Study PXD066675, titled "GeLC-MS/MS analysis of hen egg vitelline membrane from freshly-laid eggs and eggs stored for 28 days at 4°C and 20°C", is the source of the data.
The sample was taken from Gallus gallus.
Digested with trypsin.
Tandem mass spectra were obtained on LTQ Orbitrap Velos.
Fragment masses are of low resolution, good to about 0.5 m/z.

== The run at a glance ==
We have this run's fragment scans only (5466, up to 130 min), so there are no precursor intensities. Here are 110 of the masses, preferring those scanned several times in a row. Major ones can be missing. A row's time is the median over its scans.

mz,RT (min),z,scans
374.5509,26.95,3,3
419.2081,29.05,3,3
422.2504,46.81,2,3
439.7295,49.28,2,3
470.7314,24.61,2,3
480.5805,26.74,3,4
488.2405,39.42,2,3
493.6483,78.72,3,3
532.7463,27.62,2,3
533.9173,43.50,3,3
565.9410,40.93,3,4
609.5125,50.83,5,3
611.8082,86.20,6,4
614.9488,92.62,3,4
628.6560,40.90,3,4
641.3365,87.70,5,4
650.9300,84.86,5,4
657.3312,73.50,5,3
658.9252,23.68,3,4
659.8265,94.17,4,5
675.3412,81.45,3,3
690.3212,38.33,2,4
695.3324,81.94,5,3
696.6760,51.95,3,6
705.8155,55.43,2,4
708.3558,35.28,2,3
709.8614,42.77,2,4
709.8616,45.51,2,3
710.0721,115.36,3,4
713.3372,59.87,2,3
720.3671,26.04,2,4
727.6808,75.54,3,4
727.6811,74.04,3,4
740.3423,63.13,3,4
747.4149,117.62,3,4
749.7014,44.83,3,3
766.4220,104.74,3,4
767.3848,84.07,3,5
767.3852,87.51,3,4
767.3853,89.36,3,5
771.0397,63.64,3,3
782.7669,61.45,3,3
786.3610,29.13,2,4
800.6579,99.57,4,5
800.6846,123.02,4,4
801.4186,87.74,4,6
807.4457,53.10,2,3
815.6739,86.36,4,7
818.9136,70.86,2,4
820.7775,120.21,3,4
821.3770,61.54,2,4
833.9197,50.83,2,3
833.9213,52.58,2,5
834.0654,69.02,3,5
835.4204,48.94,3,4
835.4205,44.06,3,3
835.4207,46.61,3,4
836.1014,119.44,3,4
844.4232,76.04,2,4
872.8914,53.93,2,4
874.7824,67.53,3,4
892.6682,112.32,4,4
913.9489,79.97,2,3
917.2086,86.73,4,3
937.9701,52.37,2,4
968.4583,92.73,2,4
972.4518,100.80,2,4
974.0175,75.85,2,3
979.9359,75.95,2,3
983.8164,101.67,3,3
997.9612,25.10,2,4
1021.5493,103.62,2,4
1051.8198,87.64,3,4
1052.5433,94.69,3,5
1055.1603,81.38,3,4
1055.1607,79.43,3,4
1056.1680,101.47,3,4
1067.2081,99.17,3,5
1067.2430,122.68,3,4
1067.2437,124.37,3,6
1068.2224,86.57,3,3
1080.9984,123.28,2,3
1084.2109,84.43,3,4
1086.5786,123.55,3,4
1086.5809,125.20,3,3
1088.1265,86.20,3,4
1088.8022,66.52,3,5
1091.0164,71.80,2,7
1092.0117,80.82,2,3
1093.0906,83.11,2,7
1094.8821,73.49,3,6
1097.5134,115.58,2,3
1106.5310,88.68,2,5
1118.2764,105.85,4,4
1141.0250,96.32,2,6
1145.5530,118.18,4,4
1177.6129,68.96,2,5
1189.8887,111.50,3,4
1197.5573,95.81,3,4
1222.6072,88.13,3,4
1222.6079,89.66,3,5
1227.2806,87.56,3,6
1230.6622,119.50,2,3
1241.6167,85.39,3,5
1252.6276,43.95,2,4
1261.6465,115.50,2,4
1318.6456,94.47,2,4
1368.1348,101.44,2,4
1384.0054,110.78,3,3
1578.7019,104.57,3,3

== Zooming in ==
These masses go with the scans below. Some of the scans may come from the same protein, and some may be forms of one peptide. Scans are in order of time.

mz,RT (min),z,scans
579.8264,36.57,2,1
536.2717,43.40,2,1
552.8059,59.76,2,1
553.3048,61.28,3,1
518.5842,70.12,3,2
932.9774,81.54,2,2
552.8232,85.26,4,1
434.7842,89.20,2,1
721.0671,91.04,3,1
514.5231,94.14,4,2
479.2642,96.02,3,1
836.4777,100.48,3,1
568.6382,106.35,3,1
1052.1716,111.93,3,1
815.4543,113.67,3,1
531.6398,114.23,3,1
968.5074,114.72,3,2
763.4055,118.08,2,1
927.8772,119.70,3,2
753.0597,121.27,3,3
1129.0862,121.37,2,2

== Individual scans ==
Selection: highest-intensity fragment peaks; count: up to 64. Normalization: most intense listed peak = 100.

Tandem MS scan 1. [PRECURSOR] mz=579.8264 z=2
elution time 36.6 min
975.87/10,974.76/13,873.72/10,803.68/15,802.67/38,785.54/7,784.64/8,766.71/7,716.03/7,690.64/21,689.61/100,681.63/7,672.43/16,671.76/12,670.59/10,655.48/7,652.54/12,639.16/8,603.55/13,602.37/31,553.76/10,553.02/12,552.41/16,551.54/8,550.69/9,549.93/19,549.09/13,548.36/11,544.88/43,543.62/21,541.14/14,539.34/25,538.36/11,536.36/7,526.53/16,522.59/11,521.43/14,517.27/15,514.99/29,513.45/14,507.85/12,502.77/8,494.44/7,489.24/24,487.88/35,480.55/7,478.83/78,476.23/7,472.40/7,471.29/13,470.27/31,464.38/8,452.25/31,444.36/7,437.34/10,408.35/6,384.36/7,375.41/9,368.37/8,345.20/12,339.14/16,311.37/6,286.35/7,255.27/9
Sequences that fit:
* LATALSLNNNK | firm
Matched peaks: y3+ = 375.41, y4+ = 489.24, y5+ = 602.37, y6+ = 689.61, y7+ = 802.67, y8+ = 873.72, y8++ = 437.34, y9+ = 974.76, y9++ = 487.88, b3+ = 286.35, b5+ = 470.27, b7+ = 670.59, y6-NH3+ = 672.43, b6-H2O+ = 539.34, b7-H2O+ = 652.54, b8-H2O+ = 766.71, b5+ isotope = 471.29, y5+ isotope = 603.55, y6+ isotope = 690.64, y7+ isotope = 803.68, y9+ isotope = 975.87

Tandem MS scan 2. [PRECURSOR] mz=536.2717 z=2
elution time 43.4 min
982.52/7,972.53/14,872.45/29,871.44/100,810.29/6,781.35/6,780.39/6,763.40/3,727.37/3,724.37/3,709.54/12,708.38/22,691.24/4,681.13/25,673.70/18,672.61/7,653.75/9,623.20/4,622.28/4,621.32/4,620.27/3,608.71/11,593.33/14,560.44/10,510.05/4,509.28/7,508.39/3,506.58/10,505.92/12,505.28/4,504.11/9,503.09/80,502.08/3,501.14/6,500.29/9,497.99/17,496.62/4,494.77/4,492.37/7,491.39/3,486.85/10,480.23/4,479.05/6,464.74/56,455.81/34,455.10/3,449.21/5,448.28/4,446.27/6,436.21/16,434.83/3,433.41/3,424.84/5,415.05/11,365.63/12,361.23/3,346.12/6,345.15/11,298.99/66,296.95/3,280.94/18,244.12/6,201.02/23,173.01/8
Sequences that fit:
* VTYDFTTPK | firm
Matched peaks: y2+ = 244.12, y3+ = 345.15, y4+ = 446.27, y5+ = 593.33, y6+ = 708.38, y7+ = 871.44, y7++ = 436.21, y8+ = 972.53, y8++ = 486.85, b2+ = 201.02, b6+ = 727.37, b7-H2O+ = 810.29, a2+ = 173.01, y6+ isotope = 709.54, y7+ isotope = 872.45

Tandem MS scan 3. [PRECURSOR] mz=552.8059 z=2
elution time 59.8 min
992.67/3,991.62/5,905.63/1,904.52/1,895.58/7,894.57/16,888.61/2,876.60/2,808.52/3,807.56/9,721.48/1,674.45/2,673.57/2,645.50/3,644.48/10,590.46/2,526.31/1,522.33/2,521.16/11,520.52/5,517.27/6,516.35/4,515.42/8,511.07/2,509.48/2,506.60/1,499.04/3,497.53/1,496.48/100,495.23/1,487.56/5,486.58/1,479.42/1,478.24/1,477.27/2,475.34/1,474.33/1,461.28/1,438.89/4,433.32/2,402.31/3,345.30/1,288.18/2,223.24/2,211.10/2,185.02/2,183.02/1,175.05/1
Sequences that fit:
* IPSYEINIR | firm
Matched peaks: y2+ = 288.18, y3+ = 402.31, y4+ = 515.42, y5+ = 644.48, y6+ = 807.56, y7+ = 894.57, y8+ = 991.62, y8++ = 496.48, b2+ = 211.10, y7-H2O+ = 876.60, y7-H2O++ = 438.89, y4+ isotope = 516.35, y5+ isotope = 645.50, y6+ isotope = 808.52, y7+ isotope = 895.58, y8+ isotope = 992.67

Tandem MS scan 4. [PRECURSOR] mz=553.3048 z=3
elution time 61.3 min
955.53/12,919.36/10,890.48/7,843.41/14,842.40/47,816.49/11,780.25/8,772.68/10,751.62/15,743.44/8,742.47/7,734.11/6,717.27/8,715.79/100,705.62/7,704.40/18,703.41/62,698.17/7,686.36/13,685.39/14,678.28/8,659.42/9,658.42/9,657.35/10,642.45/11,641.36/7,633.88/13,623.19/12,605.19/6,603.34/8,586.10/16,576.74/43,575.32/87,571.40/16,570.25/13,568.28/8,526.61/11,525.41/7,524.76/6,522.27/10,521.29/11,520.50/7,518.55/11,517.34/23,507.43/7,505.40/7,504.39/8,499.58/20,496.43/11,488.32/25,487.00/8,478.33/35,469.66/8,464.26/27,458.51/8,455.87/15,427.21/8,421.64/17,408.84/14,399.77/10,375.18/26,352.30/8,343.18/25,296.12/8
Sequences that fit:
* VGWKGEGQIQSLSLR | firm
Matched peaks: y3+ = 375.18, y4+ = 488.32, y5+ = 575.32, y6+ = 703.41, y6++ = 352.30, y7+ = 816.49, y7++ = 408.84, y13++ = 751.62, y14++ = 780.25, b3+ = 343.18, b6+ = 657.35, b8+ = 842.40, b8++ = 421.64, b9+ = 955.53, b9++ = 478.33, b12++ = 642.45, y6-H2O+ = 685.39, b11-H2O++ = 576.74, y6+ isotope = 704.40, b8+ isotope = 843.41

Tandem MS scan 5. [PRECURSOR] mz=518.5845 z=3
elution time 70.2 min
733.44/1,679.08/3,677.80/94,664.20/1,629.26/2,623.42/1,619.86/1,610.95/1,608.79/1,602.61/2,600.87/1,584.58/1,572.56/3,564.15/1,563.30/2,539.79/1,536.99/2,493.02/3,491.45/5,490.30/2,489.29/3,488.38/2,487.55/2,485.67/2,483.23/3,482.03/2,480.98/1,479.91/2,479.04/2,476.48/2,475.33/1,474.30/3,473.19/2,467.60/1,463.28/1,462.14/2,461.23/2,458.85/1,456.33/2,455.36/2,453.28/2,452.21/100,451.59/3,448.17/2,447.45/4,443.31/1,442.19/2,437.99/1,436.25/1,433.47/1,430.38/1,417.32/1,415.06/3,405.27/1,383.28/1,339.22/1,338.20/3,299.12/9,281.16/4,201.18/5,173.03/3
Sequences that fit:
* AEPLAFTFSHDYR | firm
Matched peaks: y2+ = 338.20, y9++ = 572.56, y11++ = 677.80, y11+++ = 452.21, b2+ = 201.18, a2+ = 173.03

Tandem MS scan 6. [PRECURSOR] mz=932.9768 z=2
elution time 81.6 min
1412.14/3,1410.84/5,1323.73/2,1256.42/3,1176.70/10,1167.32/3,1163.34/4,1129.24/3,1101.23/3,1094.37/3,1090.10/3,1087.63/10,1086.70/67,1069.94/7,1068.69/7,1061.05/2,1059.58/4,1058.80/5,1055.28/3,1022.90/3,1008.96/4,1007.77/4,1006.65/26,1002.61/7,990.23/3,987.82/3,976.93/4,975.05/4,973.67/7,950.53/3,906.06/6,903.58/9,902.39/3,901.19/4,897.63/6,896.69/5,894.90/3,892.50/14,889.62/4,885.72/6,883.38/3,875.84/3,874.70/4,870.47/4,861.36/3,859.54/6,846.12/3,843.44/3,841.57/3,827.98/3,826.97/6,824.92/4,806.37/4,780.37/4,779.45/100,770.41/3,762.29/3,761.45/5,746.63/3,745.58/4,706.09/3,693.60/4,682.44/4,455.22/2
Sequences that fit:
* LVIESM[Oxidation]GINIPSQEYR | firm
Matched peaks: y5+ = 682.44, y6+ = 779.45, y7+ = 892.50, y8+ = 1006.65, y10+ = 1176.70, y11+ = 1323.73, y12+ = 1410.84, y13++ = 770.41, y14++ = 826.97, b8+ = 859.54, b9+ = 973.67, b10+ = 1086.70, b8-H2O+ = 841.57, b10-H2O+ = 1068.69, y6+ isotope = 780.37, y8+ isotope = 1007.77, b10+ isotope = 1087.63

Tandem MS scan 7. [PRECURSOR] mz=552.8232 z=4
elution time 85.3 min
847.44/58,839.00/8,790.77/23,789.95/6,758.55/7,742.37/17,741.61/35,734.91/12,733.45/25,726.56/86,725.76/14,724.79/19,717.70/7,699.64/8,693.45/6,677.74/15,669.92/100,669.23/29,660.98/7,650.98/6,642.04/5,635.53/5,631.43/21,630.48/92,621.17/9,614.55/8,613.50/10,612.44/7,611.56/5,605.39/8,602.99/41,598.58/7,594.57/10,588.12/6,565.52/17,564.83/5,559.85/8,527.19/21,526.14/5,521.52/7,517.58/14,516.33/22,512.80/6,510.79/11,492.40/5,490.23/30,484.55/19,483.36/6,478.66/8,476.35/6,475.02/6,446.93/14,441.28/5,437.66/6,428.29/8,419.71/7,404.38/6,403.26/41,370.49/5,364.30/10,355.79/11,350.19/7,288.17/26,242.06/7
Sequences that fit:
* IKENLEQLKIQIQNIDIR | firm
Matched peaks: y2+ = 288.17, y3+ = 403.26, y4+ = 516.33, y5+ = 630.48, y6+ = 758.55, y10++ = 621.17, y11++ = 677.74, y12++ = 741.61, b2+ = 242.06, b5+ = 598.58, b6++ = 364.30, b7++ = 428.29, b10++ = 605.39, b11+++ = 446.93, b13++ = 789.95, b13+++ = 527.19, b14++ = 847.44, b15+++ = 602.99, b12+++ or b8++ = 484.55, y15+++ or y5-NH3+ = 613.50, y3+ isotope = 404.38, y5+ isotope = 631.43

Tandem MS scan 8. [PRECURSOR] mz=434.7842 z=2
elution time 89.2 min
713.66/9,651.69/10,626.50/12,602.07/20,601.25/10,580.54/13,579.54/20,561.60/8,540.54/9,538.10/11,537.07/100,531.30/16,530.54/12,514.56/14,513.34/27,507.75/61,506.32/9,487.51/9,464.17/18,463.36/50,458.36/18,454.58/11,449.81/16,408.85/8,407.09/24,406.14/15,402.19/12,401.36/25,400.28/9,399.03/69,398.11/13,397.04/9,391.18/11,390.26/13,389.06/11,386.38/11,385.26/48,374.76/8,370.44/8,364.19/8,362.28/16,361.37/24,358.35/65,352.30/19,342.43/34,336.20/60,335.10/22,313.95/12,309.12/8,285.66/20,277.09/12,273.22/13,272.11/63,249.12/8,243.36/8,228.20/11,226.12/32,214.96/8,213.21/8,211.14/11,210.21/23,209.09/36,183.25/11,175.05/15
Sequences that fit:
* [Acetyl]-LSLKLPR | good
Matched peaks: y1+ = 175.05, y2+ = 272.11, y3+ = 385.26, y4+ = 513.34, y5+ = 626.50, a2+ = 214.96, y3+ isotope = 386.38

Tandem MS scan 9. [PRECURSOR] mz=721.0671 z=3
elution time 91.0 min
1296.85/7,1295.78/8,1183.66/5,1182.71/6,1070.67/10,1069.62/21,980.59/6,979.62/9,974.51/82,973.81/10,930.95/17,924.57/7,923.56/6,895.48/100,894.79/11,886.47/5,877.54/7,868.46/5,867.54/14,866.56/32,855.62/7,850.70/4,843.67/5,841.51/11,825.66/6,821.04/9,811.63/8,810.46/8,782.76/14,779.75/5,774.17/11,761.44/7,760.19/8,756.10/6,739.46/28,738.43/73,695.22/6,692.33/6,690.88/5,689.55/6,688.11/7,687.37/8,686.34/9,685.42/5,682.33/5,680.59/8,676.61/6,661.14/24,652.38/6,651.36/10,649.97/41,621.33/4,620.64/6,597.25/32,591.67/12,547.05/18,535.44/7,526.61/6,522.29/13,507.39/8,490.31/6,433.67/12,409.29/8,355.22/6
Sequences that fit:
* TLSAPQKDIDILKSEISFR | firm
Matched peaks: y3+ = 409.29, y4+ = 522.29, y5+ = 651.36, y6+ = 738.43, y7+ = 866.56, y8+ = 979.62, y8++ = 490.31, y9++ = 547.05, y11++ = 661.14, y13++ = 782.76, y15++ = 895.48, y15+++ = 597.25, y16++ = 930.95, y17++ = 974.51, y17+++ = 649.97, b8+ = 841.51, b10+ = 1069.62, b10++ = 535.44, b11+ = 1182.71, b12+ = 1295.78, b14++ = 756.10, b4-H2O+ = 355.22, b15-H2O++ = 811.63, y6+ isotope = 739.46, y7+ isotope = 867.54, y8+ isotope = 980.59, b10+ isotope = 1070.67, b11+ isotope = 1183.66, b12+ isotope = 1296.85

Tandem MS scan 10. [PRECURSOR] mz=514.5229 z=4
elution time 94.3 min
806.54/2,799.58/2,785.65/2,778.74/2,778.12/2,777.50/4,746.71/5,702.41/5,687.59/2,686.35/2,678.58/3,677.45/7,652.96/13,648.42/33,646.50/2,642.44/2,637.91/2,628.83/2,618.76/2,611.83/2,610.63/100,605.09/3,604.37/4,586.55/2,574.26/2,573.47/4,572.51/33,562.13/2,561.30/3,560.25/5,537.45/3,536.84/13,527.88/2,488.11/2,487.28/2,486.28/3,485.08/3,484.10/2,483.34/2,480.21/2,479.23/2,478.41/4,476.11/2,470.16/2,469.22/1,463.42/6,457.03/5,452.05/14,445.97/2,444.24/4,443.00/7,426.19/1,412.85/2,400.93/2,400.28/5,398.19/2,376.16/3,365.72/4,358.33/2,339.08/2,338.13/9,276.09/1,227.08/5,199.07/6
Against scan 5, this peptide measures about 501.33 Da heavier. Shared peaks include that scan's y2+, y9++ and y11+++. Shifted by that mass: scan 5's b2+ to 702.41 (b6+ here).
Sequences that fit:
* ILFKAEPLAFTFSHDYR | firm
Matched peaks: y2+ = 338.13, y8++ = 536.84, y9++ = 572.51, y10++ = 628.83, y11+++ = 452.05, y13++ = 777.50, y15+++ = 610.63, y16+++ = 648.42, b6+ = 702.41

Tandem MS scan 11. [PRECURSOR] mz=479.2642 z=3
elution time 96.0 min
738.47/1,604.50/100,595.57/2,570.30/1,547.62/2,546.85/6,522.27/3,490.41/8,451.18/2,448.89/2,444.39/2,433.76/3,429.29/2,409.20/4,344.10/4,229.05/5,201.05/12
Compared with scan 9, this peptide measures about 725.41 Da lighter. Shared peaks include that scan's y3+, y4+, y8++ and y9++. Moved by the same mass: scan 9's b10+ to 344.10 (b3+ here), b12+ to 570.30 (b5+ here).
Sequences that fit:
* DIDILKSEISFR | firm
Matched peaks: y3+ = 409.20, y4+ = 522.27, y7++ = 433.76, y8++ = 490.41, y9++ = 546.85, y10++ = 604.50, b2+ = 229.05, b3+ = 344.10, b5+ = 570.30, b8-H2O++ = 448.89, a2+ = 201.05

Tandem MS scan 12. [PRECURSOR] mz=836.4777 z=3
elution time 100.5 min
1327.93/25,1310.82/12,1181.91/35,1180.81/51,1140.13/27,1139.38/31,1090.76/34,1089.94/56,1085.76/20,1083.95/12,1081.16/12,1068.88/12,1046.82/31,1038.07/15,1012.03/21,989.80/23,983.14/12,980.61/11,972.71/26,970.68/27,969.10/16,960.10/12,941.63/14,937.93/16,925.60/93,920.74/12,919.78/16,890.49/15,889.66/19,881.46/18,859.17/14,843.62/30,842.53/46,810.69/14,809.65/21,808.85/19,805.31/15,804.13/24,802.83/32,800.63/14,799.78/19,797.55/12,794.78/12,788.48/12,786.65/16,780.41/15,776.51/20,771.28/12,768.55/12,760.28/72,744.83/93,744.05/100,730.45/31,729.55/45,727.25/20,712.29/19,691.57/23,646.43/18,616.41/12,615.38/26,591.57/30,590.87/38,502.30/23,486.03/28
Sequences that fit:
* TEVSNKAELLLEPLKLNLGGNVR | firm
Matched peaks: y5+ = 502.30, y6+ = 615.38, y7+ = 729.55, y8+ = 842.53, y9+ = 970.68, y9++ = 486.03, y11+ = 1180.81, y11++ = 590.87, y13++ = 712.29, y14++ = 768.55, y16++ = 889.66, y20++ = 1089.94, y21++ = 1139.38, y22+++ = 802.83, b9+ = 972.71, b10+ = 1085.76, b12+ = 1327.93, y6+ isotope = 616.41, y8+ isotope = 843.62, y11+ isotope = 1181.91

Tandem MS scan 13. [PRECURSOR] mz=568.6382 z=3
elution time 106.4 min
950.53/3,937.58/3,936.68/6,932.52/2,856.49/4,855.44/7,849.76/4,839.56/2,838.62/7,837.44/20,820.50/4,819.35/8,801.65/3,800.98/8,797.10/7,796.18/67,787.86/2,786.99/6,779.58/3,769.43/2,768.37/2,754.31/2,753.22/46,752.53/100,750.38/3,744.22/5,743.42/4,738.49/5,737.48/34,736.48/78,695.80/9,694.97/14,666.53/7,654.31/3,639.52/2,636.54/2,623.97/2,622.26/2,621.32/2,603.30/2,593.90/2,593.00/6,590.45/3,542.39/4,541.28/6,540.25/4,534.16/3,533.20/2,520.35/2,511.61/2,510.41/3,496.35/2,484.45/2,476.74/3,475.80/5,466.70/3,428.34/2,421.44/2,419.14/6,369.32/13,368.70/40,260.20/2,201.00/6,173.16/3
Sequences that fit:
* LSDGFTFSIPELHLK | firm
Matched peaks: y2+ = 260.20, y4+ = 510.41, y5+ = 639.52, y6+ = 736.48, y6++ = 368.70, y8+ = 936.68, y10++ = 593.00, y11++ = 666.53, y12++ = 694.97, y13++ = 752.53, y14++ = 796.18, b5+ = 520.35, b7+ = 768.37, b8+ = 855.44, b14++ = 779.58, b6-H2O+ = 603.30, b8-H2O+ = 837.44, a2+ = 173.16, y6+ isotope = 737.48, b8-H2O+ isotope = 838.62, b8+ isotope = 856.49, y8+ isotope = 937.58

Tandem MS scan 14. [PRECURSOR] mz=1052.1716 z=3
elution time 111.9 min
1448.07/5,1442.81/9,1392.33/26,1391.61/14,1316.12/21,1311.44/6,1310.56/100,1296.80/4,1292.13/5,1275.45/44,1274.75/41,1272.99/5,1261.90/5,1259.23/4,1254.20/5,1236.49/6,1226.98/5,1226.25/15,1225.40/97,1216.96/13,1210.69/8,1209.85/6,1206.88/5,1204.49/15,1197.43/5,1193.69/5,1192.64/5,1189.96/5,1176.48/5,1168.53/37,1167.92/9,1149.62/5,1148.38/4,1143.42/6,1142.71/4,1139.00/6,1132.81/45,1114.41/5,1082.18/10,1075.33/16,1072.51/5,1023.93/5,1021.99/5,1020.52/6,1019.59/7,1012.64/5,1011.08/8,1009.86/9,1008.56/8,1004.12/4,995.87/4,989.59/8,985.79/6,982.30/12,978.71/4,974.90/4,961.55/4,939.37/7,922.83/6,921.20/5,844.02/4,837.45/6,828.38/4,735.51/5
Sequences that fit:
* IGTTYAVNADSVFELLSYNMKGSGEASSSR | good
Matched peaks: y9+ = 837.45, y12+ = 1210.69, y18++ = 982.30, y20++ = 1075.33, y21++ = 1132.81, y22++ = 1168.53, y23++ = 1225.40, y24++ = 1274.75, y25++ = 1310.56, y26++ = 1391.61, b25-NH3++ or b25-H2O++ = 1316.12

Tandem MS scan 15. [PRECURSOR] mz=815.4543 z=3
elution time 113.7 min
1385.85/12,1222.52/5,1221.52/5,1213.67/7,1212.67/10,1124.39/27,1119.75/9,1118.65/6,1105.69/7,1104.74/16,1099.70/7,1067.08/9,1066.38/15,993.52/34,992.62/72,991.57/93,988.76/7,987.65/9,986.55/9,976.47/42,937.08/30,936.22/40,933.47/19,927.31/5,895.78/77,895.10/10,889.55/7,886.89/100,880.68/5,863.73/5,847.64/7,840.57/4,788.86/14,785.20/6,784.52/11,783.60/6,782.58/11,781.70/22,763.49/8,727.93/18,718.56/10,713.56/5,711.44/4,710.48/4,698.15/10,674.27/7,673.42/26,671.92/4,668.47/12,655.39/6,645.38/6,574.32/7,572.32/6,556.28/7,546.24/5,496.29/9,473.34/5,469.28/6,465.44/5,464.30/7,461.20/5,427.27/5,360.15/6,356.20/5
Sequences that fit:
* TPDFIVPLTDLKIPSYEINIR | good
Matched peaks: y8+ = 991.57, y8++ = 496.29, y9+ = 1104.74, y13++ = 781.70, y15++ = 886.89, y16++ = 936.22, y18++ = 1066.38, b4+ = 461.20, b5+ = 574.32, b10+ = 1099.70, b11+ = 1212.67, b5-H2O+ = 556.28, b6-H2O+ = 655.39, b13-H2O++ = 718.56, a6+ = 645.38, b6+ or y11++ = 673.42, y9+ isotope = 1105.69, b11+ isotope = 1213.67

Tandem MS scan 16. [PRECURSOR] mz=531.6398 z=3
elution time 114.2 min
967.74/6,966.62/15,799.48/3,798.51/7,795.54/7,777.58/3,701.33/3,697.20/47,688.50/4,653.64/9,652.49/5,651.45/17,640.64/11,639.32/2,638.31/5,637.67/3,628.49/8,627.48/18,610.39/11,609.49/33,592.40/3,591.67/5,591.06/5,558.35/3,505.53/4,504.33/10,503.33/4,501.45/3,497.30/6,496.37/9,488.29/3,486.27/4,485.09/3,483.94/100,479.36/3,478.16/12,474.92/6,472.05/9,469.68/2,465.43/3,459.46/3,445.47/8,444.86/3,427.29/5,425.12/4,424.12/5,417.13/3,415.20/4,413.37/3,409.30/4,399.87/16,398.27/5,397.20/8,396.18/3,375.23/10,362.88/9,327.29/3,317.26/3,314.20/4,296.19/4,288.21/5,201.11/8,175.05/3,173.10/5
Sequences that fit:
* TVIVTIPAFEFSLR | firm
Matched peaks: y2+ = 288.21, y3+ = 375.23, y5+ = 651.45, y6+ = 798.51, y6++ = 399.87, y8+ = 966.62, y8++ = 483.94, y10++ = 591.06, y11++ = 640.64, y12++ = 697.20, b2+ = 201.11, b3+ = 314.20, b4+ = 413.37, b6+ = 627.48, b7++ = 362.88, b8+ = 795.54, b9++ = 472.05, b12++ = 653.64, y4-H2O+ = 504.33, b5-H2O+ = 496.37, b6-H2O+ = 609.49, b8-H2O+ = 777.58, b6-H2O+ isotope = 610.39, b6+ isotope = 628.49, y5+ isotope = 652.49, y6+ isotope = 799.48, y8+ isotope = 967.74

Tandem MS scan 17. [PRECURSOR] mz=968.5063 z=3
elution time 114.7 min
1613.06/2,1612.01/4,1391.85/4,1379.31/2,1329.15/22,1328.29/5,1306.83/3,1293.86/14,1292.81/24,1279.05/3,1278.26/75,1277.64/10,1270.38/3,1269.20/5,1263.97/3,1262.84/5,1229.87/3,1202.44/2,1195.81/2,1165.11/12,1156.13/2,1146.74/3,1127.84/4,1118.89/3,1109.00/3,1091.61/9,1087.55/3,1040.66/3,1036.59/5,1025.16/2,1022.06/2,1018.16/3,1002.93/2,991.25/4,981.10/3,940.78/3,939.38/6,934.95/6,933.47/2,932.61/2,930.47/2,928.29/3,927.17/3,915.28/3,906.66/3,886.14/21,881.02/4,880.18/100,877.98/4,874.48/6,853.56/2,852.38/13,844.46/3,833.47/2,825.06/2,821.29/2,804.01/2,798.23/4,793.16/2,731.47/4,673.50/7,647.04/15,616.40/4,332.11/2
Sequences that fit:
* FTTPEFTVLNSFKVPSYTIDLNEIK | firm
Matched peaks: y5+ = 616.40, y6+ = 731.47, y7+ = 844.46, y10+ = 1195.81, y11+ = 1292.81, y11++ = 647.04, y12+ = 1391.85, y17++ = 991.25, y18++ = 1040.66, y20++ = 1165.11, y22++ = 1277.64, y22+++ = 852.38, y23++ = 1328.29, y23+++ = 886.14, b9+ = 1036.59, b14+ = 1612.01, y14-H2O++ = 825.06, y23-H2O+++ = 880.18, y11+ isotope = 1293.86, b14+ isotope = 1613.06

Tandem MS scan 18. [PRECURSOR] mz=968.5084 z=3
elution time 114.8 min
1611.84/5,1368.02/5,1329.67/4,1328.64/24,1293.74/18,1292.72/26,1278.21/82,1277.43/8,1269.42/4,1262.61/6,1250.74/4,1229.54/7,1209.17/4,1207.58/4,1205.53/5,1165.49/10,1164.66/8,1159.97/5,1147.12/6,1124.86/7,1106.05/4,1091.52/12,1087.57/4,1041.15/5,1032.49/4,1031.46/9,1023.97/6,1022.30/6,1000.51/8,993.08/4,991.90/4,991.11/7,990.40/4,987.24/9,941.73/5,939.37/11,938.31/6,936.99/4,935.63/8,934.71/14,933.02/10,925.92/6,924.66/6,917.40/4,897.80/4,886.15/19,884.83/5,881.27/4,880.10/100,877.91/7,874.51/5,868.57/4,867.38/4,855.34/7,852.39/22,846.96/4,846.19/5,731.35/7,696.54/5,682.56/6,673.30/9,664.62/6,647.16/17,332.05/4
The same precursor as scan 17 and at about the same time. Recurring here: that scan's y6+, y11+, y11++, y17++, y20++, y22+++, y23++ and y23+++.
Sequences that fit:
* FTTPEFTVLNSFKVPSYTIDLNEIK | firm
Matched peaks: y6+ = 731.35, y11+ = 1292.72, y11++ = 647.16, y12++ = 696.54, y16++ = 934.71, y17++ = 991.11, y20++ = 1164.66, y22+++ = 852.39, y23++ = 1328.64, y23+++ = 886.15, b14+ = 1611.84, y18-H2O++ = 1031.46, y23-H2O+++ = 880.10, y9-NH3+ or y19++ = 1091.52, y11+ isotope = 1293.74

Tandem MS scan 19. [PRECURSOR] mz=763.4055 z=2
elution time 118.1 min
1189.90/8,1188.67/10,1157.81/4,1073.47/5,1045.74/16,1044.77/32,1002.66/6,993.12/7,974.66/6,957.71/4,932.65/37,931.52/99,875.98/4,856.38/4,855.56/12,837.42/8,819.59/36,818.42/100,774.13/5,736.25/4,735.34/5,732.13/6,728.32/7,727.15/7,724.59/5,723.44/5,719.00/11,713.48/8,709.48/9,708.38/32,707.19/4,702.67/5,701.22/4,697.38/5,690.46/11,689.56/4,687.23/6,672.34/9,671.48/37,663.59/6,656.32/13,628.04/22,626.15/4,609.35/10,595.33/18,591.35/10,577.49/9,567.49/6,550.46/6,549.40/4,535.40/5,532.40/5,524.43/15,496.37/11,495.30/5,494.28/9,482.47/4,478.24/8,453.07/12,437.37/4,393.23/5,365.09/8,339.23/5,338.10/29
Sequences that fit:
* VDGPILIFFADYR | firm
Matched peaks: y2+ = 338.10, y3+ = 453.07, y4+ = 524.43, y5+ = 671.48, y6+ = 818.42, y7+ = 931.52, y8+ = 1044.77, y9+ = 1157.81, y10++ = 628.04, y11++ = 656.32, b5+ = 482.47, b6+ = 595.33, b7+ = 708.38, b8+ = 855.56, b9+ = 1002.66, b10+ = 1073.47, b11+ = 1188.67, b6-H2O+ = 577.49, b7-H2O+ = 690.46, b8-H2O+ = 837.42, y5+ isotope = 672.34, b7+ isotope = 709.48, y6+ isotope = 819.59, b8+ isotope = 856.38, y7+ isotope = 932.65, y8+ isotope = 1045.74

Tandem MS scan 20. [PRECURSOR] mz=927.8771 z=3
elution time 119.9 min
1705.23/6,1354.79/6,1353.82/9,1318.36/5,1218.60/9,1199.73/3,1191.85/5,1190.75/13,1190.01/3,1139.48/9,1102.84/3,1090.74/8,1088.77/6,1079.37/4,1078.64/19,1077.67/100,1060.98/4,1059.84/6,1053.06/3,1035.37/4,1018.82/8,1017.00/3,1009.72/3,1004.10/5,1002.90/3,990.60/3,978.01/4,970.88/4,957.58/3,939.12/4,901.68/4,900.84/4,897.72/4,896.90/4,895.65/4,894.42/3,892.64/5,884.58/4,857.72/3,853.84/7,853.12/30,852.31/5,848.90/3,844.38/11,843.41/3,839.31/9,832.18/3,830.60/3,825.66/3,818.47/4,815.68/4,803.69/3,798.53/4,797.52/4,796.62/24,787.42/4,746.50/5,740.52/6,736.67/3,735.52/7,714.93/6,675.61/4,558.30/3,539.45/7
Sequences that fit:
* IEIPPLKVSLPAGIYIPSFGALTGSLK | firm
Matched peaks: y8+ = 746.50, y11+ = 1077.67, y11++ = 539.45, y12+ = 1190.75, y13+ = 1353.82, b10+ = 1090.74, b14++ = 714.93, b15++ = 796.62, b16+ = 1705.23, b16++ = 853.12, b17++ = 901.68, b19++ = 1018.82, b22++ = 1139.48, b24++ = 1218.60, b26++ = 1318.36, b16-H2O++ or b16-NH3++ = 844.38, y11+ isotope = 1078.64, y12+ isotope = 1191.85, y13+ isotope = 1354.79

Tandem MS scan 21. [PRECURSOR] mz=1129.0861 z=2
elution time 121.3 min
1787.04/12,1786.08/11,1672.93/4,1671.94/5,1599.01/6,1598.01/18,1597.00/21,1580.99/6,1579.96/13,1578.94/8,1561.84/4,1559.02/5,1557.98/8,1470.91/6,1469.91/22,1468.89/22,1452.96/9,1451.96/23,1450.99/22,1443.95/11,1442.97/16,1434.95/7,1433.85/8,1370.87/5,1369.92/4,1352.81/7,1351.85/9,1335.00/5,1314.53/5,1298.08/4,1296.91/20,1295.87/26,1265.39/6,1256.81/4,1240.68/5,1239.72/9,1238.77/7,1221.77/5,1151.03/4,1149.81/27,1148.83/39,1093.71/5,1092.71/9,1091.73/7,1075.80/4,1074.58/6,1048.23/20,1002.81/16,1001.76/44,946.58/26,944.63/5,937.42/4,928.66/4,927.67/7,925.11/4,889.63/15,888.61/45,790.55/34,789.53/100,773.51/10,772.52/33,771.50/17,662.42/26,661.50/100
Sequences that fit:
* ITGTVNNDFFFLVQPFEIR | firm
Matched peaks: y5+ = 661.50, y6+ = 789.53, y7+ = 888.61, y8+ = 1001.76, y9+ = 1148.83, y10+ = 1295.87, y11+ = 1442.97, y12+ = 1557.98, y13+ = 1671.94, y14+ = 1786.08, b11+ = 1256.81, b12+ = 1369.92, b13+ = 1468.89, b14+ = 1597.00, y6-H2O+ = 771.50, y6-NH3+ = 772.52, b9-H2O+ = 944.63, b10-H2O+ = 1091.73, b10-NH3+ = 1092.71, b11-H2O+ = 1238.77, b11-NH3+ = 1239.72, b12-H2O+ = 1351.85, b14-H2O+ = 1578.94, b14-NH3+ = 1579.96, y5+ isotope = 662.42, y6-NH3+ isotope = 773.51, y6+ isotope = 790.55, y7+ isotope = 889.63, y8+ isotope = 1002.81, b10-NH3+ isotope = 1093.71, y9+ isotope = 1149.81, b11-NH3+ isotope = 1240.68, y10+ isotope = 1296.91, y11+ isotope = 1443.95, b13+ isotope = 1469.91, y12+ isotope = 1559.02, b14-NH3+ isotope = 1580.99, b14+ isotope = 1598.01, y13+ isotope = 1672.93, y14+ isotope = 1787.04

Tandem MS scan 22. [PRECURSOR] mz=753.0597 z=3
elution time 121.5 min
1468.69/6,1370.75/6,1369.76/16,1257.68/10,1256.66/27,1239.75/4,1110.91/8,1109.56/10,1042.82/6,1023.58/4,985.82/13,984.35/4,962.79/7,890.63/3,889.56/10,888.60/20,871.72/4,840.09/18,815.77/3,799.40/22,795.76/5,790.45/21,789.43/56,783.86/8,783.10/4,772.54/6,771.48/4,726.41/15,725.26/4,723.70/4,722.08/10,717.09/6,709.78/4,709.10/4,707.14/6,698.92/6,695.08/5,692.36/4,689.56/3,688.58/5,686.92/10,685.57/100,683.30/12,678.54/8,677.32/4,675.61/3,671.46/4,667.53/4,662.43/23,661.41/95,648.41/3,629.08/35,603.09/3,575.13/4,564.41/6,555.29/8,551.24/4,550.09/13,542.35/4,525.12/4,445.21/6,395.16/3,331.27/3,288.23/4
Same neutral mass as scan 21, at another charge and at about the same time. The peaks in common include scan 21's b11+, b12+, b13+, y5+, y6+ and y7+.
Sequences that fit:
* ITGTVNNDFFFLVQPFEIR | firm
Matched peaks: y2+ = 288.23, y4+ = 564.41, y5+ = 661.41, y5++ = 331.27, y6+ = 789.43, y7+ = 888.60, y9++ = 575.13, y10++ = 648.41, y11++ = 722.08, b10+ = 1109.56, b10++ = 555.29, b11+ = 1256.66, b11++ = 629.08, b12+ = 1369.76, b12++ = 685.57, b13+ = 1468.69, b14++ = 799.40, b17++ = 985.82, y6-H2O+ = 771.48, y6-NH3+ = 772.54, b7-NH3+ = 683.30, y5+ isotope = 662.43, y6+ isotope = 790.45, y7+ isotope = 889.56, b11+ isotope = 1257.68, b12+ isotope = 1370.75

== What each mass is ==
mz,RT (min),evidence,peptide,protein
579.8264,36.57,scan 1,LATALSLNNNK,APOB
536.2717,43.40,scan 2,VTYDFTTPK,APOB
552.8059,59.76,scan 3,IPSYEINIR,APOB
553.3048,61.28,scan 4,VGWKGEGQIQSLSLR,APOB
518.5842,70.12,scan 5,AEPLAFTFSHDYR,APOB
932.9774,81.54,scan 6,LVIESM[Oxidation]GINIPSQEYR,APOB
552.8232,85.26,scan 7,IKENLEQLKIQIQNIDIR,APOB
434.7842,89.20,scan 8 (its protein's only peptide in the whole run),[Acetyl]-LSLKLPR,PAQR5 (rests on one peptide)
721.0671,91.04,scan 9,TLSAPQKDIDILKSEISFR,APOB
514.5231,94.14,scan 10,ILFKAEPLAFTFSHDYR,APOB
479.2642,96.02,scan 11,DIDILKSEISFR,APOB
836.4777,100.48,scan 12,TEVSNKAELLLEPLKLNLGGNVR,APOB
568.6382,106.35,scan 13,LSDGFTFSIPELHLK,APOB
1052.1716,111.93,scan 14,IGTTYAVNADSVFELLSYNMKGSGEASSSR,APOB
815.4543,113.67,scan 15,TPDFIVPLTDLKIPSYEINIR,APOB
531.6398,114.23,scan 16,TVIVTIPAFEFSLR,APOB
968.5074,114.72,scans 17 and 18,FTTPEFTVLNSFKVPSYTIDLNEIK,APOB
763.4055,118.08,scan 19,VDGPILIFFADYR,APOB
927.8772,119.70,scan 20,IEIPPLKVSLPAGIYIPSFGALTGSLK,APOB
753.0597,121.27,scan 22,ITGTVNNDFFFLVQPFEIR,APOB
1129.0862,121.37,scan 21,ITGTVNNDFFFLVQPFEIR,APOB

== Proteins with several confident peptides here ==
- Scans 1, 2, 3, 4, 5, 6, 7, 9, 10, 11, 12, 13, 14, 15, 16, 17, 18, 19, 20, 21 and 22: 19 peptides of Apolipoprotein B (APOB, A0A8V0XV56). These scans cover residues 1313-1328, 1378-1407, 1798-1820, 1923-1939, 2253-2270, 2583-2596, 2605-2625, 2636-2660, 2941-2953, 3020-3038, 3387-3397, 3453-3461, 3625-3639, 3720-3734, 3858-3884 and 4024-4042 of its 4631 residues.